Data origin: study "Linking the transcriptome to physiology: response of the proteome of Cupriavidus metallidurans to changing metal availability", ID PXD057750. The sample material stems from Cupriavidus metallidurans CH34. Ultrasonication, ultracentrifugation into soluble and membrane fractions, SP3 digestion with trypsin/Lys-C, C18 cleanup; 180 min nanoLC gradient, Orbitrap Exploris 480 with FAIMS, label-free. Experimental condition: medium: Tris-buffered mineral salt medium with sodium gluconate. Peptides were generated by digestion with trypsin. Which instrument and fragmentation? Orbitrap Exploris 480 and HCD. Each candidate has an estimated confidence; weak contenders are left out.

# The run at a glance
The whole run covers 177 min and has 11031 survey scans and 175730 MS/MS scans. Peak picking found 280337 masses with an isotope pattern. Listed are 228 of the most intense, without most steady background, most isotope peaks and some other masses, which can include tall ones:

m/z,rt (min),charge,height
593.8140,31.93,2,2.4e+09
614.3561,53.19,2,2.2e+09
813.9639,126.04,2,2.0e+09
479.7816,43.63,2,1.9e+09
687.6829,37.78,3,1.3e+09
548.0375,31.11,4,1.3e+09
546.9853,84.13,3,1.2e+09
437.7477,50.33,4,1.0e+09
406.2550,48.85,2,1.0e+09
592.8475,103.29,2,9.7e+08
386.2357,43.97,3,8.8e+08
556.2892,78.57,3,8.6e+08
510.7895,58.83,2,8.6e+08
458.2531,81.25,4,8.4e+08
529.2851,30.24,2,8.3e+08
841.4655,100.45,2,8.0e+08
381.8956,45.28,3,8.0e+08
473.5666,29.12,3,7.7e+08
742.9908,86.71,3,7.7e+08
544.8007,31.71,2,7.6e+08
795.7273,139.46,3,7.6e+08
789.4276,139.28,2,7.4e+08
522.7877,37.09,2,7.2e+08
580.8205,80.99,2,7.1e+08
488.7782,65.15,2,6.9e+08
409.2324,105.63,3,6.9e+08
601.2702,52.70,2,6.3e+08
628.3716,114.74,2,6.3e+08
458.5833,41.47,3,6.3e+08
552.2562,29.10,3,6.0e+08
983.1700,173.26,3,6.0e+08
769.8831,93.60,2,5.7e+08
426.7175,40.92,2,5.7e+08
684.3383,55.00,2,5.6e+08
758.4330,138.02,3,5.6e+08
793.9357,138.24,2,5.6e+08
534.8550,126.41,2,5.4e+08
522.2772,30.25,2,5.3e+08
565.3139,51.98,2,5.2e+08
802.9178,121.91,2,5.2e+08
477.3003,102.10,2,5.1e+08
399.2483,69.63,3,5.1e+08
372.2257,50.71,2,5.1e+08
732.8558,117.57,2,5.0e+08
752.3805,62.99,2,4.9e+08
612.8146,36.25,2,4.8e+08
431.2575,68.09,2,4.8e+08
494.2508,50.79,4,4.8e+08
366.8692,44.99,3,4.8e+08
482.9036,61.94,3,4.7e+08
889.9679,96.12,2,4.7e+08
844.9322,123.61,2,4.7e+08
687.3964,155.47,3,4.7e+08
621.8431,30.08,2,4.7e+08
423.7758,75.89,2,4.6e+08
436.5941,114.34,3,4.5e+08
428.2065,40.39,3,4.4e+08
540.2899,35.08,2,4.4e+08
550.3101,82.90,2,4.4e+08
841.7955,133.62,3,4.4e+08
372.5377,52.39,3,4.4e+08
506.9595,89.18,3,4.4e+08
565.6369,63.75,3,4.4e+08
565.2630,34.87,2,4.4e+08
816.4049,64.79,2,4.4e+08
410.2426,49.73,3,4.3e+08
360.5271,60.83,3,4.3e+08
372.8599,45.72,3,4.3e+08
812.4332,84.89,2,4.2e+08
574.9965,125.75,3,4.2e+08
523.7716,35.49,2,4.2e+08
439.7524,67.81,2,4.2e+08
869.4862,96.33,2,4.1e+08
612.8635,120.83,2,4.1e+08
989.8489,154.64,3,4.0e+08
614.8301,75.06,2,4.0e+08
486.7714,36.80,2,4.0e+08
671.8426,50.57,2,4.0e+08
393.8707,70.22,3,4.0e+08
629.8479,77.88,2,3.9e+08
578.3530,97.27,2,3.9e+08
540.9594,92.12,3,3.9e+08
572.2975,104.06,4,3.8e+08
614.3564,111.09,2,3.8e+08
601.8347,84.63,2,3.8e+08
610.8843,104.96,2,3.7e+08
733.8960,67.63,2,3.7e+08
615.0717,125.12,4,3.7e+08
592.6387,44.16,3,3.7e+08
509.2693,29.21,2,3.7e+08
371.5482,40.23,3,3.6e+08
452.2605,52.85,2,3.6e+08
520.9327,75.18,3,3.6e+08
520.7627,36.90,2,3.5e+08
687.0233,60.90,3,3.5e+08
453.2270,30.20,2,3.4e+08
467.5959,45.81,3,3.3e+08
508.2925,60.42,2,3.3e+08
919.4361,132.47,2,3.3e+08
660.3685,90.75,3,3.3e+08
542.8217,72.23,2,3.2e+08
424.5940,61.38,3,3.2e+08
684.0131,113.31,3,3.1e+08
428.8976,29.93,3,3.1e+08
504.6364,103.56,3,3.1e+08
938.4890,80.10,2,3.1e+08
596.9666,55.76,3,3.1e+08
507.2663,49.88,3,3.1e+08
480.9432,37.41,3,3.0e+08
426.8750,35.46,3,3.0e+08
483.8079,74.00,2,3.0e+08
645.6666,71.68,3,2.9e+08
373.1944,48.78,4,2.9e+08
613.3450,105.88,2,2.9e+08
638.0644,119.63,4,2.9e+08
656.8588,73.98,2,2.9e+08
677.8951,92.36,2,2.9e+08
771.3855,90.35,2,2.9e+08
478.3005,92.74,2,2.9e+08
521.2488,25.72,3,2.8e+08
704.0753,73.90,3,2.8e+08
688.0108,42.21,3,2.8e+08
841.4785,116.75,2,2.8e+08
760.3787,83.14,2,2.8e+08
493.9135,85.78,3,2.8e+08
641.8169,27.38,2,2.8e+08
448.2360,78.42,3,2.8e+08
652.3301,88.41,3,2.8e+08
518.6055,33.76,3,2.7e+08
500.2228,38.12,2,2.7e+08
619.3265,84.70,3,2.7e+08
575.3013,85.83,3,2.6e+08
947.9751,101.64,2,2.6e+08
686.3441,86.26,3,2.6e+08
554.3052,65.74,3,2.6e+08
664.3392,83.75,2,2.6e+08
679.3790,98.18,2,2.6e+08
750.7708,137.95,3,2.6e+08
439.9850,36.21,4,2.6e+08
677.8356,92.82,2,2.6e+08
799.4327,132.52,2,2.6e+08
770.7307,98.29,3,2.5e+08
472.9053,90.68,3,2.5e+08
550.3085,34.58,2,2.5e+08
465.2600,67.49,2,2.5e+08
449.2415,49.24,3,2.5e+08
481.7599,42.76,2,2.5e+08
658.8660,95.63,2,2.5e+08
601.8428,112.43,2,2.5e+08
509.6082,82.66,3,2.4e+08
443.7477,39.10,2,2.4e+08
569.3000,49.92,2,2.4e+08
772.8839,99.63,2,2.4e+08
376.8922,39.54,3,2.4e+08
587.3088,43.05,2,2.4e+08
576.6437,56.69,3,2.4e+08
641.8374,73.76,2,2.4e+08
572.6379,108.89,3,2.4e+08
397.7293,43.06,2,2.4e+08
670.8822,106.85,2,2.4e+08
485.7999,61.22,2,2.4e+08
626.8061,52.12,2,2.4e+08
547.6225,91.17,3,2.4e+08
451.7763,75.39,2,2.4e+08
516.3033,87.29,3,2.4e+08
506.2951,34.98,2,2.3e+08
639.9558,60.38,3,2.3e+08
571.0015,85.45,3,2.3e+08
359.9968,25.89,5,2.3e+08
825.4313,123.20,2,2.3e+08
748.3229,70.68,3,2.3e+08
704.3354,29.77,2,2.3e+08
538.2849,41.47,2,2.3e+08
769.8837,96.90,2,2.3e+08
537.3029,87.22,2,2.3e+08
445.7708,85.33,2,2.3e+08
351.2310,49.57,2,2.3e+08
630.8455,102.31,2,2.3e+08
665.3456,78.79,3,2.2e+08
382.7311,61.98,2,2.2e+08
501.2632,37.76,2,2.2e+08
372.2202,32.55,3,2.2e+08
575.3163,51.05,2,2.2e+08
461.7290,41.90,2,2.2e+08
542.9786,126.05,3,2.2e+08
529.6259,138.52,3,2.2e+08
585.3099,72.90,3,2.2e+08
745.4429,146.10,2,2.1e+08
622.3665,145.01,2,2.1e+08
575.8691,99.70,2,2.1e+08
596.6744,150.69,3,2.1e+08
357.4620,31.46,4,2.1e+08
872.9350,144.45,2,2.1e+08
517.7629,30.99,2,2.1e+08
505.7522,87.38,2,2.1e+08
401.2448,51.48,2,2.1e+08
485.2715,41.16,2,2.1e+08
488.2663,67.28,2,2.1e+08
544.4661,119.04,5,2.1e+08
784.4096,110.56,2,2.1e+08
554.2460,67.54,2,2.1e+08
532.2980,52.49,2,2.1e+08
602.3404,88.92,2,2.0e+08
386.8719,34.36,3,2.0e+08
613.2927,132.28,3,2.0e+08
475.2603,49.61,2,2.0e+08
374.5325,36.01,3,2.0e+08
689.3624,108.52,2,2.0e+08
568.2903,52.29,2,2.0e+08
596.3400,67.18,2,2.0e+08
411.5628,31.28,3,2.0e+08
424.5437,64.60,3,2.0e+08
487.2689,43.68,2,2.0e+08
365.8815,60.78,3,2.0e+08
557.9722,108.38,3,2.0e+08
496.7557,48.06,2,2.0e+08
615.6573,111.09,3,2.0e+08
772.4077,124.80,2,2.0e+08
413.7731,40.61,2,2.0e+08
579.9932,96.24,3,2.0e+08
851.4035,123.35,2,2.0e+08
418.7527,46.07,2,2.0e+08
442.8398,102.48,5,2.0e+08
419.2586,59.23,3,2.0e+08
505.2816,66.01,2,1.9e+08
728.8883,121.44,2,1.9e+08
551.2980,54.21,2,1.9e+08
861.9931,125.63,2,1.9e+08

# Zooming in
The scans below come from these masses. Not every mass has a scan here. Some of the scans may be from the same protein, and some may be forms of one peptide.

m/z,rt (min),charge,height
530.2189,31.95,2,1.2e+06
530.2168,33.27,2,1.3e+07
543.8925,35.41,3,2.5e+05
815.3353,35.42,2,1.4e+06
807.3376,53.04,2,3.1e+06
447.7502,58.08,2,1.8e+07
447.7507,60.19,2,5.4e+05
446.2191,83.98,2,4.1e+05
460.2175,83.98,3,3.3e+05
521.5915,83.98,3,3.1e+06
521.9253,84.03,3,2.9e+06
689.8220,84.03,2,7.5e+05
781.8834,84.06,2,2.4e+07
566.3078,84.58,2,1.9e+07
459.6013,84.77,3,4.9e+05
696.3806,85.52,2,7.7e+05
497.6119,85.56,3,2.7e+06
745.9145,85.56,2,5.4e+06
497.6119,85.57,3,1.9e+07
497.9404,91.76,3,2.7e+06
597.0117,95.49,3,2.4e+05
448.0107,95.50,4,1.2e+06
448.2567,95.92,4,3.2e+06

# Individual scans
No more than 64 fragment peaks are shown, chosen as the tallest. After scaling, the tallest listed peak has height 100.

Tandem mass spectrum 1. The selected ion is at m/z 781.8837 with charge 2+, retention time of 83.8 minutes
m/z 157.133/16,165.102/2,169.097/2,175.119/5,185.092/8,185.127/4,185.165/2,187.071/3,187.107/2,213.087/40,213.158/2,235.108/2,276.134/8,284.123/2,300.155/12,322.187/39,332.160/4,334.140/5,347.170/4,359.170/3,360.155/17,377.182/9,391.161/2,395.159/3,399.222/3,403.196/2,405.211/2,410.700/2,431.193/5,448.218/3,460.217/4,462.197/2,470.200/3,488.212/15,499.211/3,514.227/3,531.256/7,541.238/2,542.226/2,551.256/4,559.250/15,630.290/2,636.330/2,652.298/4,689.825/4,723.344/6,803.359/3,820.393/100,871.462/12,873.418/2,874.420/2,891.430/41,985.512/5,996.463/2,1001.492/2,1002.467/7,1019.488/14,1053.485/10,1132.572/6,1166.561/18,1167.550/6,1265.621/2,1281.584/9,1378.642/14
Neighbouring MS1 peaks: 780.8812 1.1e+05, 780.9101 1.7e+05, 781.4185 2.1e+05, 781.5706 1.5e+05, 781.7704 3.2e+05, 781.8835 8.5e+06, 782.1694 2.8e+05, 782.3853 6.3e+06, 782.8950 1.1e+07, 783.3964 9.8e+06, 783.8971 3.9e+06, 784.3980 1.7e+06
Labelled peaks: 175.119 (y1 +R); 322.187 (y2 +F); 551.256 (y5 +GGD); 652.298 (y6 +T); 723.344 (y7 +A); 820.393 (y8 +P); 410.700 (y8++); 891.430 (y9 +A); 1019.488 (y10 +Q); 1166.561 (y11 +F); 1281.584 (y12 +D); 1378.642 (y13 +P); 689.825 (y13++); 185.127 (b2 +AI); 873.418 (y9-H2O); 1002.467 (y10-NH3); 157.133 (a2); 169.097 (int. AP); 185.092 (int. PD-CO); 213.087 (int. PD); 276.134 (int. FQ); 347.170 (int. FQA); 360.155 (int. PDF); 391.161 (int. DFQ); 462.197 (int. DFQA); 488.212 (int. PDFQ); 499.211 (int. PATGGD); 559.250 (int. PDFQA); 874.420 (y9-H2O iso1)
Peptide candidates:
* AIPDFQAPATGGDFR, confident, 99%

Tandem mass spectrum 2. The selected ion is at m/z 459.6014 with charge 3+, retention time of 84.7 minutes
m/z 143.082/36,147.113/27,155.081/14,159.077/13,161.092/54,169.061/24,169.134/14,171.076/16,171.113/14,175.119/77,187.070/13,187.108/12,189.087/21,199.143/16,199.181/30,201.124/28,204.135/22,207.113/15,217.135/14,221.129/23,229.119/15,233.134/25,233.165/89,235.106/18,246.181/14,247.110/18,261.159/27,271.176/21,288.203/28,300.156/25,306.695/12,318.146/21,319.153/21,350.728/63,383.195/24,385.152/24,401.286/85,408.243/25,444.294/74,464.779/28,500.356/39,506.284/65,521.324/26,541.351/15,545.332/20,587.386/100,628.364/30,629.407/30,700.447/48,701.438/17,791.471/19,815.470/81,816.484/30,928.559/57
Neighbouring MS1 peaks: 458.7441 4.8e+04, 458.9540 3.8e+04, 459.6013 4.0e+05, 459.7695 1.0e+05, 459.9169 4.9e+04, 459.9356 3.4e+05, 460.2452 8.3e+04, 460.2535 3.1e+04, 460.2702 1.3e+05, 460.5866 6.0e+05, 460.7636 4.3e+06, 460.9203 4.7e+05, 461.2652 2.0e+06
Labelled peaks: 175.119 (y1 +R); 288.203 (y2 +L); 444.294 (y4 +GV); 629.407 (y5 +K(cam)); 700.447 (y6 +A); 350.728 (y6++); 815.470 (y7 +D); 408.243 (y7++); 928.559 (y8 +L); 464.779 (y8++); 521.324 (y9++ +I); 189.087 (b2 +ST); 271.176 (y2-NH3); 306.695 (y5-NH3++); 171.076 (b2-H2O); 318.146 (b3-H2O); 161.092 (a2); 300.156 (int. LDA)
Peptide candidates:
* STFILDAK(cam)GVLR, leaning, 75%
* something unlisted, doubtful, 25%

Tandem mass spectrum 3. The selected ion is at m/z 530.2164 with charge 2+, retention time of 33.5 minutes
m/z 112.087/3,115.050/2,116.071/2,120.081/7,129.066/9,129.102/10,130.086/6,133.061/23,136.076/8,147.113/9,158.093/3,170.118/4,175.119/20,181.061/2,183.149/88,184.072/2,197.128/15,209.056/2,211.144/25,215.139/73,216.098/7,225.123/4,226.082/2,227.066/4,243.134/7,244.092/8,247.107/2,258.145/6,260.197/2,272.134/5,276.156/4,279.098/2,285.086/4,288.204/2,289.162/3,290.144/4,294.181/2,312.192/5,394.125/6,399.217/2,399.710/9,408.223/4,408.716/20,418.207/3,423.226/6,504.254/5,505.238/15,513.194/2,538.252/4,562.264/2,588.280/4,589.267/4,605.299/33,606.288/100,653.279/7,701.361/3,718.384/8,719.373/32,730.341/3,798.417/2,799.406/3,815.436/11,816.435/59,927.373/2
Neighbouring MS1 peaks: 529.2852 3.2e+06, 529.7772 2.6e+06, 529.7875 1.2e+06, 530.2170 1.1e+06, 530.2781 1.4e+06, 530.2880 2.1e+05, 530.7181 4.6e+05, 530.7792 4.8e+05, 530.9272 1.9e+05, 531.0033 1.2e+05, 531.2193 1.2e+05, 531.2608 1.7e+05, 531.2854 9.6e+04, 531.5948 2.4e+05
Labelled peaks: 147.113 (y1 +K); 276.156 (y2 +E); 423.226 (y3 +F); 538.252 (y4 +D); 653.279 (y5 +D); 244.092 (b2 +DQ); 129.102 (y1-H2O); 130.086 (y1-NH3); 258.145 (y2-H2O); 927.373 (y7-NH3); 226.082 (b2-H2O); 227.066 (b2-NH3); 216.098 (a2); 120.081 (imm. F); 136.076 (imm. Y)
Peptide candidates:
* DQYDDFEK, fairly confident, 90%
Looks chimeric with: EIPITSQNR (2+), giving 175.119 (y1); 243.134 (b2); 289.162 (y2); 504.254 (y4); 605.299 (y5); 718.384 (y6); 815.436 (y7)

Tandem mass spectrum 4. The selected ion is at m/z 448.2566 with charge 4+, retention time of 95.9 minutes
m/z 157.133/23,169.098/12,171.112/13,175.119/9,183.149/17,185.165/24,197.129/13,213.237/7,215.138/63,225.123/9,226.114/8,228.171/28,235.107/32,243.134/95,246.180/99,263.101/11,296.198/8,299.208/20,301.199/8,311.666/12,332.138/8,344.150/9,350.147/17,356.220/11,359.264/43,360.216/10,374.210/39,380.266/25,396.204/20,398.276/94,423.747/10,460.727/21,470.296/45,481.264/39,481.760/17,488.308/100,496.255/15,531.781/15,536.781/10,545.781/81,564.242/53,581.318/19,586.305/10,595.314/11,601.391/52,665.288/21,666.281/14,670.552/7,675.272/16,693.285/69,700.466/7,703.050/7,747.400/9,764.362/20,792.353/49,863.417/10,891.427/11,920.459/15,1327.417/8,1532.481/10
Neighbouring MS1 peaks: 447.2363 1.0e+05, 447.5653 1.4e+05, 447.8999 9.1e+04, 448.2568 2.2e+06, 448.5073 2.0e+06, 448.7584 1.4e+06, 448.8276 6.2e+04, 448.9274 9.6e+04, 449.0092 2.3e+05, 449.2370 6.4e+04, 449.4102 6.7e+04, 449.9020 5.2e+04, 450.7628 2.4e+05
Labelled peaks: 246.180 (y2 +VK); 359.264 (y3 +I); 488.308 (y4 +E); 601.391 (y5 +L); 301.199 (y5++); 700.466 (y6 +V); 171.112 (b2 +GI); 299.208 (b3 +K); 398.276 (b4 +V); 374.210 (b7++ +PN(deam)H); 423.747 (b8++ +V); 481.264 (b9++ +D); 545.781 (b10++ +E); 595.314 (b11++ +V); 228.171 (y2-H2O); 470.296 (y4-H2O); 380.266 (b4-H2O); 536.781 (b10-H2O++); 586.305 (b11-H2O++); 197.129 (int. VP); 215.138 (int. LE-CO); 225.123 (int. LE-H2O); 243.134 (int. LE); 350.147 (int. PN(deam)H); 356.220 (int. LEI); 564.242 (int. PN(deam)HVD); 693.285 (int. PN(deam)HVDE)
Peptide candidates:
* GIKVPN(deam)HVDEVLEIVK, fairly confident, 95%

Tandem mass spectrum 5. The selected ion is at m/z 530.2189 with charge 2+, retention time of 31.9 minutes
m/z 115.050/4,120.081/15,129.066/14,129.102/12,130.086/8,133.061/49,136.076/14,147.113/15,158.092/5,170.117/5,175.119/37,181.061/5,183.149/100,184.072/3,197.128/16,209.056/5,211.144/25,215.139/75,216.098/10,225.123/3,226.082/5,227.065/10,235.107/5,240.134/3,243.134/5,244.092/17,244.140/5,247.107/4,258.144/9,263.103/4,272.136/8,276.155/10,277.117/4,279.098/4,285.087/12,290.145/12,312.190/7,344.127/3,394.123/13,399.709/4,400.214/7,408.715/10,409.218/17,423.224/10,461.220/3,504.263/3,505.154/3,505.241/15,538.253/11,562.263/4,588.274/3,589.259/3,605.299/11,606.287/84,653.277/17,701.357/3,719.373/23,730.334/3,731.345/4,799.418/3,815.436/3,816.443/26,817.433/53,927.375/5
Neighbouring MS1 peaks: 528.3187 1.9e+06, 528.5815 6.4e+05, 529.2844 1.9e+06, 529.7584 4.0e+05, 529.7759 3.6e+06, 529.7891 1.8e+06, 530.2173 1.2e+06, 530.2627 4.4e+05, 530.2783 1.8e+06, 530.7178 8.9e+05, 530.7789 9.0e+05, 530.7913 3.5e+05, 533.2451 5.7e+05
Same precursor as scan 3, but 2 min earlier. The peaks in common include scan 3's b2, y1, y2, y3, y4 and y5.
Labelled peaks: 147.113 (y1 +K); 276.155 (y2 +E); 423.224 (y3 +F); 538.253 (y4 +D); 653.277 (y5 +D); 244.092 (b2 +DQ); 129.102 (y1-H2O); 130.086 (y1-NH3); 258.144 (y2-H2O); 927.375 (y7-NH3); 226.082 (b2-H2O); 227.065 (b2-NH3); 505.154 (b4-NH3); 216.098 (a2); 120.081 (imm. F); 136.076 (imm. Y)
Peptide candidates:
* DQYDDFEK, confident, 99%

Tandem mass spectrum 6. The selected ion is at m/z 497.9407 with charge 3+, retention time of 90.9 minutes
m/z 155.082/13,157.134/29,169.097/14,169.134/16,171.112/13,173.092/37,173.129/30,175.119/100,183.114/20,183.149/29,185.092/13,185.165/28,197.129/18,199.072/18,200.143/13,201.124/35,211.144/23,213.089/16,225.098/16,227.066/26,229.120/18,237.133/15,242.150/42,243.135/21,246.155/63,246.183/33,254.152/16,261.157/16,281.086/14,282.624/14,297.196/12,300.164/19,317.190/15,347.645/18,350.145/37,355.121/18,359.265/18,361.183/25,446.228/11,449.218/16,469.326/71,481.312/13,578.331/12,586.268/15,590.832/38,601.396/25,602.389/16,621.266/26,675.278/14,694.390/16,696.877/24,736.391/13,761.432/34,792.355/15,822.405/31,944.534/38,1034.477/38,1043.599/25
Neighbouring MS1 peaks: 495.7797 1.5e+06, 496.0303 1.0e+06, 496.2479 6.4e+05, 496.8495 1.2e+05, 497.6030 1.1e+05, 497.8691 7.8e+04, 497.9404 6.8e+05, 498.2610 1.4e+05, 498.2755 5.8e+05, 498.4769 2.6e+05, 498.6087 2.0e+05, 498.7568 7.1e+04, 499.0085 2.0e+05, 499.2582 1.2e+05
Against scan 4, this peptide measures about 298.20 Da lighter. The peaks in common include scan 4's y2, y3 and y5.
Labelled peaks: 246.183 (y2 +VK); 359.265 (y3 +I); 601.396 (y5 +LE); 944.534 (y8 +DEV); 1043.599 (y9 +V); 590.832 (y10++ +H); 696.877 (y12++ +PN(deam)); 197.129 (b2 +VP); 449.218 (b4 +N(deam)H); 792.355 (b7 +VDE); 169.134 (a2)
Peptide candidates:
* VPN(deam)HVDEVLEIVK, confident, 98%

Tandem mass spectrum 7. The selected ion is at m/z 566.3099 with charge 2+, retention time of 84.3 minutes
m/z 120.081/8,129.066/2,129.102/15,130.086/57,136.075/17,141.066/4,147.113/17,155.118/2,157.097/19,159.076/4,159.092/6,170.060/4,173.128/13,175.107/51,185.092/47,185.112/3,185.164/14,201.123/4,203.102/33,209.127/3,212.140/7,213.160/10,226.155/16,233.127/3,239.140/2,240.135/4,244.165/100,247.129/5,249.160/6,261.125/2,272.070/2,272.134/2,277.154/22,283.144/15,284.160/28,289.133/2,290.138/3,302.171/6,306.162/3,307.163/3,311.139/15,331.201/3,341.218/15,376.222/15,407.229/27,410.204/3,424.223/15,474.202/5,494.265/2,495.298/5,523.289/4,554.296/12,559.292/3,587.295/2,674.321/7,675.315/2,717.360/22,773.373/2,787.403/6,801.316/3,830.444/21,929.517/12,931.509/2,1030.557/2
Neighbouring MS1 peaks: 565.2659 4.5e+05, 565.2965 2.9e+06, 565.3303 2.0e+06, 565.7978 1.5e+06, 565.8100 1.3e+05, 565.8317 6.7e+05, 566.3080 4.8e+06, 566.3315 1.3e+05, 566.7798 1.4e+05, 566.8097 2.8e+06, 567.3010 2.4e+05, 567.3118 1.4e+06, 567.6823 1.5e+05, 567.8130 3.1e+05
Labelled peaks: 147.113 (y1 +K); 244.165 (y2 +P); 407.229 (y3 +Y); 554.296 (y4 +F); 717.360 (y5 +Y); 830.444 (y6 +L); 929.517 (y7 +V); 1030.557 (y8 +T); 203.102 (b2 +TT); 302.171 (b3 +V); 129.102 (y1-H2O); 130.086 (y1-NH3); 226.155 (y2-H2O); 185.092 (b2-H2O); 284.160 (b3-H2O); 175.107 (a2); 173.128 (int. TV-CO); 185.164 (int. VL-CO); 201.123 (int. TV); 213.160 (int. VL); 233.127 (int. YP-CO); 249.160 (int. LY-CO); 261.125 (int. YP); 277.154 (int. LY); 283.144 (int. YF-CO); 311.139 (int. YF); 376.222 (int. VLY); 424.223 (int. LYF); 474.202 (int. YFY); 523.289 (int. VLYF); 120.081 (imm. F); 136.075 (imm. Y)
Peptide candidates:
* TTVLYFYPK, confident, 99%

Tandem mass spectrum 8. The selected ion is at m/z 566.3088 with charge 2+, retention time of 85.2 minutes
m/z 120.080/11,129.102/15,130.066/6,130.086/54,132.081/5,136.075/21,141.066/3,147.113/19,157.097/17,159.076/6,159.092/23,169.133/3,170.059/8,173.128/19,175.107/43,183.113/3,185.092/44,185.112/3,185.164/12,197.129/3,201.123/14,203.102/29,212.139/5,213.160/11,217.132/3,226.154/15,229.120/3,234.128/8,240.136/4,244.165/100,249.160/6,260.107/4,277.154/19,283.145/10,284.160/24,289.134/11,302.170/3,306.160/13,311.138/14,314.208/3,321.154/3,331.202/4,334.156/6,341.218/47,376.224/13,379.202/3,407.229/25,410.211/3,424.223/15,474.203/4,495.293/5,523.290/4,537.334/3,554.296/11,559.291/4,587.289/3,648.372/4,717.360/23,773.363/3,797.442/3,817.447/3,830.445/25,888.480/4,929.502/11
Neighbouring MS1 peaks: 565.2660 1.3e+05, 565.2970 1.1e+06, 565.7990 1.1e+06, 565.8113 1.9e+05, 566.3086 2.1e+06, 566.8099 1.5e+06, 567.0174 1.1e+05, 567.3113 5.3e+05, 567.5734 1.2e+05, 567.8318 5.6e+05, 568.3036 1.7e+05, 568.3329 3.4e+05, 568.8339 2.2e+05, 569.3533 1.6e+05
The same precursor as scan 7. Shared peaks include scan 7's b2, b3, y1, y2, y3, y4, y5 and y6.
Labelled peaks: 147.113 (y1 +K); 244.165 (y2 +P); 407.229 (y3 +Y); 554.296 (y4 +F); 717.360 (y5 +Y); 830.445 (y6 +L); 203.102 (b2 +TT); 302.170 (b3 +V); 129.102 (y1-H2O); 130.086 (y1-NH3); 226.154 (y2-H2O); 185.092 (b2-H2O); 284.160 (b3-H2O); 175.107 (a2); 173.128 (int. TV-CO); 183.113 (int. TV-H2O); 185.164 (int. VL-CO); 201.123 (int. TV); 213.160 (int. VL); 249.160 (int. LY-CO); 277.154 (int. LY); 283.145 (int. YF-CO); 311.138 (int. YF); 314.208 (int. TVL); 376.224 (int. VLY); 424.223 (int. LYF); 474.203 (int. YFY); 523.290 (int. VLYF); 587.289 (int. LYFY); 120.080 (imm. F); 136.075 (imm. Y)
Peptide candidates:
* TTVLYFYPK, confident, 99%

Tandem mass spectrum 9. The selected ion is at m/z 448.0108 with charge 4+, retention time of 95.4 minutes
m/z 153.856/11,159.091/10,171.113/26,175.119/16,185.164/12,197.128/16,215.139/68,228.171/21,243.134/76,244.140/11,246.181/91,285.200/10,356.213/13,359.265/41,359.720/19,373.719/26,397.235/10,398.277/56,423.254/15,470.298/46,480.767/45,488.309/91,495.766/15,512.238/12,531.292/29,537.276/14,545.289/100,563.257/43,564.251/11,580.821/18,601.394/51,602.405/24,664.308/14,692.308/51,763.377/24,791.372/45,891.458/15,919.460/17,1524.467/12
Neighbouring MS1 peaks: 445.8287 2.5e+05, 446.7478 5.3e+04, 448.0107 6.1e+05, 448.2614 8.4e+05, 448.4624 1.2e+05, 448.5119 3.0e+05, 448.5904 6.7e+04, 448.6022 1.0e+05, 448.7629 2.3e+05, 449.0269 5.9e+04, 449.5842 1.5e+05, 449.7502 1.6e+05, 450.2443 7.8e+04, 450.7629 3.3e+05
Compared with scan 4, the neutral mass is about 0.98 Da lighter. Shared peaks include that scan's b2, b4, y2, y3, y4 and y5. Shifted by that mass, divided by the ion's charge: that scan's b7++ to 373.719, b8++ to 423.254, b9++ to 480.767, b10++ to 545.289.
Labelled peaks: 246.181 (y2 +VK); 359.265 (y3 +I); 488.309 (y4 +E); 601.394 (y5 +L); 171.113 (b2 +GI); 398.277 (b4 +KV); 373.719 (b7++ +PNH); 423.254 (b8++ +V); 480.767 (b9++ +D); 545.289 (b10++ +E); 228.171 (y2-H2O); 470.298 (y4-H2O); 197.128 (int. VP); 215.139 (int. LE-CO); 243.134 (int. LE); 563.257 (int. PNHVD)
Peptide candidates:
* GIKVPNHVDEVLEIVK, confident, 99%

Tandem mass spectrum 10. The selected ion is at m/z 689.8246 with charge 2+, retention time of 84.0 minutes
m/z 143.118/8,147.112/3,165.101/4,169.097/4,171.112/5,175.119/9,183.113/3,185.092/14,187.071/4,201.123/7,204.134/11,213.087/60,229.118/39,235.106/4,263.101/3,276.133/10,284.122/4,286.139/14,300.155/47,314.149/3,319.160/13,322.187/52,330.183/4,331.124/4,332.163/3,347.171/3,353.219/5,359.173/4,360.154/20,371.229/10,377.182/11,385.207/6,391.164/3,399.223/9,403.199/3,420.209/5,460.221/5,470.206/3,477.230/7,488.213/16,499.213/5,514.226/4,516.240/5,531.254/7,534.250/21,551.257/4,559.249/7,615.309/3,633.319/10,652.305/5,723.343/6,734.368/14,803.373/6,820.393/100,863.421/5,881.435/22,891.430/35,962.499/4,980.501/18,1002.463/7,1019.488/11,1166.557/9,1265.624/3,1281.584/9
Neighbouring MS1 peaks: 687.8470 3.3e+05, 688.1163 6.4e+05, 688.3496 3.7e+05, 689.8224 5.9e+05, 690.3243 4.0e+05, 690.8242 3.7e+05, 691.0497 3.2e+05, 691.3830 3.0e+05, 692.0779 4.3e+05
Against scan 1, this peptide measures about 184.12 Da lighter. The peaks in common include that scan's y5, y6, y7, y8, y9, y10, y11 and y12.
Labelled peaks: 175.119 (y1 +R); 322.187 (y2 +F); 551.257 (y5 +GGD); 652.305 (y6 +T); 723.343 (y7 +A); 820.393 (y8 +P); 891.430 (y9 +A); 1019.488 (y10 +Q); 1166.557 (y11 +F); 1281.584 (y12 +D); 213.087 (b2 +PD); 360.154 (b3 +F); 488.213 (b4 +Q); 559.249 (b5 +A); 803.373 (y8-NH3); 1002.463 (y10-NH3); 470.206 (b4-H2O); 185.092 (a2); 332.163 (a3); 460.221 (a4); 531.254 (a5); 169.097 (int. AP); 235.106 (int. DF-CO); 263.101 (int. DF); 276.133 (int. FQ); 331.124 (int. TGGD); 347.171 (int. FQA); 499.213 (int. PATGGD)
Peptide candidates:
* PDFQAPATGGDFR, confident, 99%

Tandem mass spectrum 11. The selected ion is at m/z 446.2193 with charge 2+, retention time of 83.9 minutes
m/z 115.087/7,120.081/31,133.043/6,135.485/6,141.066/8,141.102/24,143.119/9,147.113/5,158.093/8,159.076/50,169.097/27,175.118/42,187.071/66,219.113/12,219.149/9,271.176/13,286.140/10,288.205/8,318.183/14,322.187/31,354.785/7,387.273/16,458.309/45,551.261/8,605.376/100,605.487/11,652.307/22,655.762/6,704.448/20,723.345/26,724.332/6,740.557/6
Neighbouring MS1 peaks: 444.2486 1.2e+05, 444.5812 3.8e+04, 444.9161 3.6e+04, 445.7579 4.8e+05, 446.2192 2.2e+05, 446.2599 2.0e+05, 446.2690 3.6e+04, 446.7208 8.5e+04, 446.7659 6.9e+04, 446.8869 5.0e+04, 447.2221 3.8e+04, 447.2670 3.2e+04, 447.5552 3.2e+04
Relative to scan 10, this peptide measures about 487.21 Da lighter. The peaks in common include that scan's y1, y2, y5, y6 and y7.
Labelled peaks: 175.118 (y1 +R); 322.187 (y2 +F); 551.261 (y5 +GGD); 652.307 (y6 +T); 723.345 (y7 +A); 169.097 (b2 +AP); 158.093 (y1-NH3); 141.102 (a2); 120.081 (imm. F)
Peptide candidates:
* APATGGDFR, confident, 99%

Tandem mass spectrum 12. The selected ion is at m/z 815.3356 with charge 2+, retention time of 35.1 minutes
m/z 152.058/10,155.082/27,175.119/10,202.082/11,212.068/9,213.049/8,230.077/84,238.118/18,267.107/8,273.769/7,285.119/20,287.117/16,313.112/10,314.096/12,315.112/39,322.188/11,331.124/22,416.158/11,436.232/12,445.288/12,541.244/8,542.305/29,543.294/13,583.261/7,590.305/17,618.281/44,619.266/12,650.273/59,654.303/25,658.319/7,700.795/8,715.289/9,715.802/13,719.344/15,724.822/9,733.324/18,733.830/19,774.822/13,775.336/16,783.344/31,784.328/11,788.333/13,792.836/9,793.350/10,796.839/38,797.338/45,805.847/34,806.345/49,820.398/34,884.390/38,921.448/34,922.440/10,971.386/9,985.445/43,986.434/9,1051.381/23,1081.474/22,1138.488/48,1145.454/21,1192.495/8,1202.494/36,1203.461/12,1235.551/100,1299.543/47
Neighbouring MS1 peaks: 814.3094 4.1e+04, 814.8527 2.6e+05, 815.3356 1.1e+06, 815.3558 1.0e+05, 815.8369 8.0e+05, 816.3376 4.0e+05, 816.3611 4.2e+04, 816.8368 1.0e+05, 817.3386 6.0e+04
Labelled peaks: 175.119 (y1 +R); 322.188 (y2 +F); 436.232 (y3 +N); 583.261 (y4 +M(ox)); 654.303 (y5 +A); 783.344 (y6 +E); 884.390 (y7 +T); 985.445 (y8 +T); 1145.454 (y9 +C(cam)); 1202.494 (y10 +G); 1299.543 (y11 +P); 650.273 (y11++); 700.795 (y12++ +T); 230.077 (b2 +DN); 331.124 (b3 +T); 590.305 (y5-CH4SO); 719.344 (y6-CH4SO); 820.398 (y7-CH4SO); 1081.474 (y9-CH4SO); 1138.488 (y10-CH4SO); 1235.551 (y11-CH4SO); 212.068 (b2-H2O); 213.049 (b2-NH3); 313.112 (b3-H2O); 314.096 (b3-NH3); 202.082 (a2); 315.112 (int. PGC(cam)); 416.158 (int. TPGC(cam))
Peptide candidates:
* DNTPGC(cam)TTEAM(ox)NFR, confident, 99%

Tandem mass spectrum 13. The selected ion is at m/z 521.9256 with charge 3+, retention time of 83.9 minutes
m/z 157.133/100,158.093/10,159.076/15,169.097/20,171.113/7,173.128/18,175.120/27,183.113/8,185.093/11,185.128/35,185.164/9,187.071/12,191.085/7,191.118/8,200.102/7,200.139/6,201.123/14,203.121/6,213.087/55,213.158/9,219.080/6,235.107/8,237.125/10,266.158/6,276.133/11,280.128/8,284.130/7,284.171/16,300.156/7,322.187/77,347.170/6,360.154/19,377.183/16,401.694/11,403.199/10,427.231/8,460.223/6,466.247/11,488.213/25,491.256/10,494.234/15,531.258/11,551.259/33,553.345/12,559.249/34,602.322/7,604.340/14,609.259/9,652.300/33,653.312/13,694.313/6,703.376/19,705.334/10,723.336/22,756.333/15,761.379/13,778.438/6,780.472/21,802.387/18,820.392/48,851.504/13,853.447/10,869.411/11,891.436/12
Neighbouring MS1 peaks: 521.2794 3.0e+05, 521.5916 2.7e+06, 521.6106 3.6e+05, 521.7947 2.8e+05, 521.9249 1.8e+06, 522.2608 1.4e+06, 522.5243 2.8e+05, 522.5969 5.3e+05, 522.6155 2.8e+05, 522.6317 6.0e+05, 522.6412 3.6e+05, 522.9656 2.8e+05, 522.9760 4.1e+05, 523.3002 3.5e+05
Labelled peaks: 175.120 (y1 +R); 322.187 (y2 +F); 494.234 (y4 +GD); 551.259 (y5 +G); 276.133 (y5++); 652.300 (y6 +T); 723.336 (y7 +A); 820.392 (y8 +P); 891.436 (y9 +A); 185.128 (b2 +AI); 158.093 (y1-NH3); 705.334 (y7-H2O); 802.387 (y8-H2O); 401.694 (y8-H2O++); 157.133 (a2); 159.076 (int. TG); 169.097 (int. AP); 185.093 (int. PD-CO); 200.102 (int. QA); 213.087 (int. PD); 347.170 (int. FQA); 360.154 (int. PDF); 488.213 (int. PDFQ); 559.249 (int. PDFQA)
Peptide candidates:
* AIPDFQAPATGGDFR picked at isotope +1, confident, 99%

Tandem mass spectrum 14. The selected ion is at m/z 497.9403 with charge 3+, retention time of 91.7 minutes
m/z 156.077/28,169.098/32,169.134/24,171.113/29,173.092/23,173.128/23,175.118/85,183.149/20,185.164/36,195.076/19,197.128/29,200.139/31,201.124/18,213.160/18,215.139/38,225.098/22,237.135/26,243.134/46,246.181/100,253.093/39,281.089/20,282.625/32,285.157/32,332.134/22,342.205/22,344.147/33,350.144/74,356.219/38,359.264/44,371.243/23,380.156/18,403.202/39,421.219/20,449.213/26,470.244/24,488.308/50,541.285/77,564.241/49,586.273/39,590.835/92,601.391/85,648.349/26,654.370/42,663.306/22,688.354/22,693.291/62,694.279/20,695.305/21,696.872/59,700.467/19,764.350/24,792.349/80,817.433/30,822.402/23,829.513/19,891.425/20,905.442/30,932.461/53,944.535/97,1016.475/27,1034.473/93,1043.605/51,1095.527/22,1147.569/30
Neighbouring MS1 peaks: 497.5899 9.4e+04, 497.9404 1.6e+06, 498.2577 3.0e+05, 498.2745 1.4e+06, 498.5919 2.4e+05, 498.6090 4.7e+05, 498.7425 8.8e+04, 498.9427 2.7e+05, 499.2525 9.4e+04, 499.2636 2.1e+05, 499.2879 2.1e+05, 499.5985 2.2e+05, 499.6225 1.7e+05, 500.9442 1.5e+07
The same precursor as scan 6. Recurring here: scan 6's b7, y2, y3, y5, y8, y9, y10++ and y12++.
Labelled peaks: 246.181 (y2 +VK); 359.264 (y3 +I); 488.308 (y4 +E); 601.391 (y5 +L); 700.467 (y6 +V); 829.513 (y7 +E); 944.535 (y8 +D); 1043.605 (y9 +V); 590.835 (y10++ +H); 648.349 (y11++ +N(deam)); 696.872 (y12++ +P); 197.128 (b2 +VP); 449.213 (b4 +N(deam)H); 663.306 (b6 +VD); 792.349 (b7 +E); 891.425 (b8 +V); 688.354 (y12-NH3++); 169.134 (a2); 421.219 (a4); 342.205 (int. EVL); 344.147 (int. VDE); 350.144 (int. PN(deam)H); 356.219 (int. LEI); 564.241 (int. PN(deam)HVD)
Peptide candidates:
* VPN(deam)HVDEVLEIVK, confident, 99%

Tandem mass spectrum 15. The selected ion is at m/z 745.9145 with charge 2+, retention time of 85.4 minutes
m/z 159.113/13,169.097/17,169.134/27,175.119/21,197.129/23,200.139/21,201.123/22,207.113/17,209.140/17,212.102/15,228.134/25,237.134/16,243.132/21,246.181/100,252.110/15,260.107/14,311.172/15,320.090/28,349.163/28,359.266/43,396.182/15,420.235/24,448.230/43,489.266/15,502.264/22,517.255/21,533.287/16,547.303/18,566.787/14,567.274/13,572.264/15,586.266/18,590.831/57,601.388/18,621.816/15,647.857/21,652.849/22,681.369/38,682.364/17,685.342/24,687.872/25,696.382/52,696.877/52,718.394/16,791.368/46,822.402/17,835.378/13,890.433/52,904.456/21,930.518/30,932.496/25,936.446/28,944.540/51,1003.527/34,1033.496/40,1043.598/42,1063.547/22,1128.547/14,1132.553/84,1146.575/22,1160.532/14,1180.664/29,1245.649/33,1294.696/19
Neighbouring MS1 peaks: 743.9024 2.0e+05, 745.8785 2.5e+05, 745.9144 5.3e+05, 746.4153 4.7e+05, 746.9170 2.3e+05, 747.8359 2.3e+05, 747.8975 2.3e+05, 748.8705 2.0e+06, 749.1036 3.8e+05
Compared with scan 14, this peptide measures about 0.98 Da lighter. The peaks in common include scan 14's b2, y2, y3, y5, y8, y9 and y10++. Moved by the same mass, divided by the ion's charge: that scan's b4 to 448.230, b7 to 791.368, b8 to 890.433, y11++ to 647.857, y12++ to 696.382.
Labelled peaks: 246.181 (y2 +VK); 359.266 (y3 +I); 601.388 (y5 +LE); 944.540 (y8 +DEV); 1043.598 (y9 +V); 1180.664 (y10 +H); 590.831 (y10++); 1294.696 (y11 +N); 647.857 (y11++); 696.382 (y12++ +P); 197.129 (b2 +VP); 311.172 (b3 +N); 448.230 (b4 +H); 547.303 (b5 +V); 791.368 (b7 +DE); 396.182 (b7++); 890.433 (b8 +V); 1003.527 (b9 +L); 502.264 (b9++); 1132.553 (b10 +E); 566.787 (b10++); 1245.649 (b11 +I); 687.872 (y12-NH3++); 169.134 (a2); 420.235 (a4); 209.140 (int. HV-CO); 212.102 (int. PN); 237.134 (int. HV); 243.132 (int. LE); 252.110 (int. NH); 349.163 (int. PNH); 696.877 (y12++ iso1)
Peptide candidates:
* VPNHVDEVLEIVK, confident, 99%

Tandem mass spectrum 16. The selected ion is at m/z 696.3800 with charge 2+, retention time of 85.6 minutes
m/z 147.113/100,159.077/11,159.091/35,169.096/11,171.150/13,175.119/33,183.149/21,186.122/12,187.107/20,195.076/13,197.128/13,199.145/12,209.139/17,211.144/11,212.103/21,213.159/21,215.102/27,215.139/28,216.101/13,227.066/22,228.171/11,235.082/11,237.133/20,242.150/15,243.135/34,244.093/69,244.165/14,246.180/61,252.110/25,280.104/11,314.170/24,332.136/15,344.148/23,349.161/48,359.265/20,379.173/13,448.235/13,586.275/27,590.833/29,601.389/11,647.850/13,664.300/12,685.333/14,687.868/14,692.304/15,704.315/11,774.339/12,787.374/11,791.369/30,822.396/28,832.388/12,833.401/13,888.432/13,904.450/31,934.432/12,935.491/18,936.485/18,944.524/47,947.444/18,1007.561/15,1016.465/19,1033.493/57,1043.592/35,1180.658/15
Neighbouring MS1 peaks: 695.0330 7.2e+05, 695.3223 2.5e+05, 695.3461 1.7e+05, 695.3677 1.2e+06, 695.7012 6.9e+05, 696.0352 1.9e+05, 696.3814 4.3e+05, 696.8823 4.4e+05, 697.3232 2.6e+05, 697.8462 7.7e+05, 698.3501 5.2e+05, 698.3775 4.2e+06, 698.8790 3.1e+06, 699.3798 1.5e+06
Against scan 15, the neutral mass is about 99.07 Da lighter. Recurring here: that scan's y2, y3, y5, y8, y9, y10, y10++ and y11++. Moved by the same mass: scan 15's b3 to 212.103 (b2 here), b4 to 349.161 (b3 here), b5 to 448.235 (b4 here), b7 to 692.304 (b6 here), b8 to 791.369 (b7 here).
Labelled peaks: 147.113 (y1 +K); 246.180 (y2 +V); 359.265 (y3 +I); 601.389 (y5 +LE); 944.524 (y8 +DEV); 1043.592 (y9 +V); 1180.658 (y10 +H); 590.833 (y10++); 647.850 (y11++ +N); 212.103 (b2 +PN); 349.161 (b3 +H); 448.235 (b4 +V); 692.304 (b6 +DE); 791.369 (b7 +V); 904.450 (b8 +L); 1033.493 (b9 +E); 228.171 (y2-H2O); 195.076 (b2-NH3); 332.136 (b3-NH3); 774.339 (b7-NH3); 1016.465 (b9-NH3); 664.300 (a6); 687.868 (prec-NH3++); 187.107 (int. VD-CO); 209.139 (int. HV-CO); 213.159 (int. VL); 215.102 (int. VD); 215.139 (int. LE-CO); 237.133 (int. HV); 243.135 (int. LE); 252.110 (int. NH); 344.148 (int. VDE)
Peptide candidates:
* PNHVDEVLEIVK, confident, 99%

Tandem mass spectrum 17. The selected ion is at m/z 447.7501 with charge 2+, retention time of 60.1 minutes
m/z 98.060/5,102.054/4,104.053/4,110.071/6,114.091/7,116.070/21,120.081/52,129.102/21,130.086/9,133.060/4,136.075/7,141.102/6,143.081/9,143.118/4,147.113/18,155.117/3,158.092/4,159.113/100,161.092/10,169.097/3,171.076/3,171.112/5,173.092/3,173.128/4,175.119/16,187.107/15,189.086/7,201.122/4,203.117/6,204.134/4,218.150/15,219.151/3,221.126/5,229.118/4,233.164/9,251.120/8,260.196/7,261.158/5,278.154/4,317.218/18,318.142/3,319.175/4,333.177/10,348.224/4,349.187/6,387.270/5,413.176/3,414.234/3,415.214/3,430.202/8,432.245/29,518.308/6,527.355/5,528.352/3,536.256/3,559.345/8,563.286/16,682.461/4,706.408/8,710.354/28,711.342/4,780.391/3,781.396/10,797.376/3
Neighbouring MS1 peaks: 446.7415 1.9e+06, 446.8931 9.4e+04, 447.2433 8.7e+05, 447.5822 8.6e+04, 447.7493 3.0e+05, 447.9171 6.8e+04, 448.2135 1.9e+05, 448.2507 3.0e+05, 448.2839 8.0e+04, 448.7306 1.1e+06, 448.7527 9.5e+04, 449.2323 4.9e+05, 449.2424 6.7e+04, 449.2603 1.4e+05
Labelled peaks: 147.113 (y1 +K); 218.150 (y2 +A); 333.177 (y3 +D); 559.345 (y5 +IL); 706.408 (y6 +F); 189.086 (b2 +ST); 129.102 (y1-H2O); 130.086 (y1-NH3); 201.122 (y2-NH3); 171.076 (b2-H2O); 318.142 (b3-H2O); 161.092 (a2); 120.081 (imm. F); 219.151 (y2 iso1)
Peptide candidates:
* STFILDAK, fairly confident, 95%

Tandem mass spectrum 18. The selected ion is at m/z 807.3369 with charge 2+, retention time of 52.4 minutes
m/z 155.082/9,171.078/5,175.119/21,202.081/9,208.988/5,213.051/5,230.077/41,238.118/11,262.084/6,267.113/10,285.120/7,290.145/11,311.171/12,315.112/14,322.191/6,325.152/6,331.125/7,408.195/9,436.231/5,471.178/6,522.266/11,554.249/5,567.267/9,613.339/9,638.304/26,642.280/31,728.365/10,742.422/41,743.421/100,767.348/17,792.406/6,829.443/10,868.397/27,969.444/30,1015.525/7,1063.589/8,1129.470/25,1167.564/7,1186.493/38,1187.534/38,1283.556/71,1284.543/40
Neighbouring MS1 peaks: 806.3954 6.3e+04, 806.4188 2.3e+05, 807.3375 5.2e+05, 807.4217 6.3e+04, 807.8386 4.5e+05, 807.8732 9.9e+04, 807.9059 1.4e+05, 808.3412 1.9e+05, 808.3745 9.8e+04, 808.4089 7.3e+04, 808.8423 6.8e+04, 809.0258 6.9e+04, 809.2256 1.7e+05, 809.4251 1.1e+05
Against scan 12, this peptide measures about 16.00 Da lighter. The peaks in common include scan 12's b2, b3, y1, y2 and y3. Shifted by that mass: scan 12's y4 to 567.267, y5 to 638.304, y6 to 767.348, y7 to 868.397, y8 to 969.444.
Labelled peaks: 175.119 (y1 +R); 322.191 (y2 +F); 436.231 (y3 +N); 567.267 (y4 +M); 638.304 (y5 +A); 767.348 (y6 +E); 868.397 (y7 +T); 969.444 (y8 +T); 1129.470 (y9 +C(cam)); 1186.493 (y10 +G); 1283.556 (y11 +P); 642.280 (y11++); 230.077 (b2 +DN); 331.125 (b3 +T); 213.051 (b2-NH3); 202.081 (a2); 155.082 (int. PG); 262.084 (int. C(cam)T); 315.112 (int. PGC(cam))
Peptide candidates:
* DNTPGC(cam)TTEAMNFR, confident, 99%

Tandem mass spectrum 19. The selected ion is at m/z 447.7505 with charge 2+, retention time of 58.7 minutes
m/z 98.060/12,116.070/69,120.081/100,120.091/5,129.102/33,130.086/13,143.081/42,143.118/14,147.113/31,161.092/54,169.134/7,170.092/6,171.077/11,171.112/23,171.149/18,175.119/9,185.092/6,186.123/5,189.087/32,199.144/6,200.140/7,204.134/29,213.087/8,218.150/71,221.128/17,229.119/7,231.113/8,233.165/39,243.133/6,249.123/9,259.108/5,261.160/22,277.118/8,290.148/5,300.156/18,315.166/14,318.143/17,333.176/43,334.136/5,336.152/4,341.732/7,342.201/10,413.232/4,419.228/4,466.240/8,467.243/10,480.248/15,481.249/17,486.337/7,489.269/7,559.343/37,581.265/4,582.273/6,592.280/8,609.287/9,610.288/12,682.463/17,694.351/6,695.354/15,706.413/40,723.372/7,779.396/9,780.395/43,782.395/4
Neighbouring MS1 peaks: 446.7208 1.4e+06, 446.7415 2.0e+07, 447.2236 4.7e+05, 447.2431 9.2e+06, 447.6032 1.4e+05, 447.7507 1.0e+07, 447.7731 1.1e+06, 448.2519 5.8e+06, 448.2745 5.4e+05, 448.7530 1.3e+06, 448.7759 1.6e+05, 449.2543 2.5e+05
Same precursor as scan 17. The peaks in common include scan 17's b2, y1, y2, y3, y5 and y6.
Labelled peaks: 147.113 (y1 +K); 218.150 (y2 +A); 333.176 (y3 +D); 559.343 (y5 +IL); 706.413 (y6 +F); 189.087 (b2 +ST); 336.152 (b3 +F); 129.102 (y1-H2O); 130.086 (y1-NH3); 200.140 (y2-H2O); 315.166 (y3-H2O); 171.077 (b2-H2O); 318.143 (b3-H2O); 161.092 (a2); 221.128 (int. TF-CO); 229.119 (int. LD); 231.113 (int. TF-H2O); 233.165 (int. FI-CO); 249.123 (int. TF); 261.160 (int. FI); 300.156 (int. LDA); 342.201 (int. ILD); 489.269 (int. FILD); 120.081 (imm. F)
Peptide candidates:
* STFILDAK, confident, 99%

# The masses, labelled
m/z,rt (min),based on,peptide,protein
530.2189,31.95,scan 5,DQYDDFEK,bcp
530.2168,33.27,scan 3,DQYDDFEK,bcp
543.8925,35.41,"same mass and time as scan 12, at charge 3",DNTPGC(cam)TTEAM(ox)NFR,bcp
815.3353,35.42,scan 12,DNTPGC(cam)TTEAM(ox)NFR,bcp
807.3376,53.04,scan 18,DNTPGC(cam)TTEAMNFR,bcp
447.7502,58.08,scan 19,STFILDAK,bcp
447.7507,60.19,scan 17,STFILDAK,bcp
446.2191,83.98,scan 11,APATGGDFR,bcp
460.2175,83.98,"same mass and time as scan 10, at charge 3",PDFQAPATGGDFR,bcp
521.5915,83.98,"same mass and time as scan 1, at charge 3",AIPDFQAPATGGDFR,bcp
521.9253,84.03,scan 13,AIPDFQAPATGGDFR picked at isotope +1,bcp
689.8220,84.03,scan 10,PDFQAPATGGDFR,bcp
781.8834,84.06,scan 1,AIPDFQAPATGGDFR,bcp
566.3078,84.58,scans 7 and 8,TTVLYFYPK,bcp
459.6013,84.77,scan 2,STFILDAK(cam)GVLR (uncertain),"bcp, if the peptide is right"
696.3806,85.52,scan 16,PNHVDEVLEIVK,bcp
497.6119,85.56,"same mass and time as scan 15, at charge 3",VPNHVDEVLEIVK,bcp
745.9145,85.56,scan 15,VPNHVDEVLEIVK,bcp
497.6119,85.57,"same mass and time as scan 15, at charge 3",VPNHVDEVLEIVK,bcp
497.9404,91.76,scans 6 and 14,VPN(deam)HVDEVLEIVK,bcp
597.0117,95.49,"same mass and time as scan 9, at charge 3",GIKVPNHVDEVLEIVK,bcp
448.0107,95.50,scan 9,GIKVPNHVDEVLEIVK,bcp
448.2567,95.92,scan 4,GIKVPN(deam)HVDEVLEIVK,bcp

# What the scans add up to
- Scans 1, 3, 4, 5, 6, 7, 8, 9, 10, 11, 12, 13, 14, 15, 16, 17, 18 and 19: 10 peptides of thioredoxin-dependent peroxiredoxin (bcp, Q1LLX8). These scans cover residues 8-22, 30-60, 120-127 and 136-151 of its 153 residues. Scan 2 may belong here too.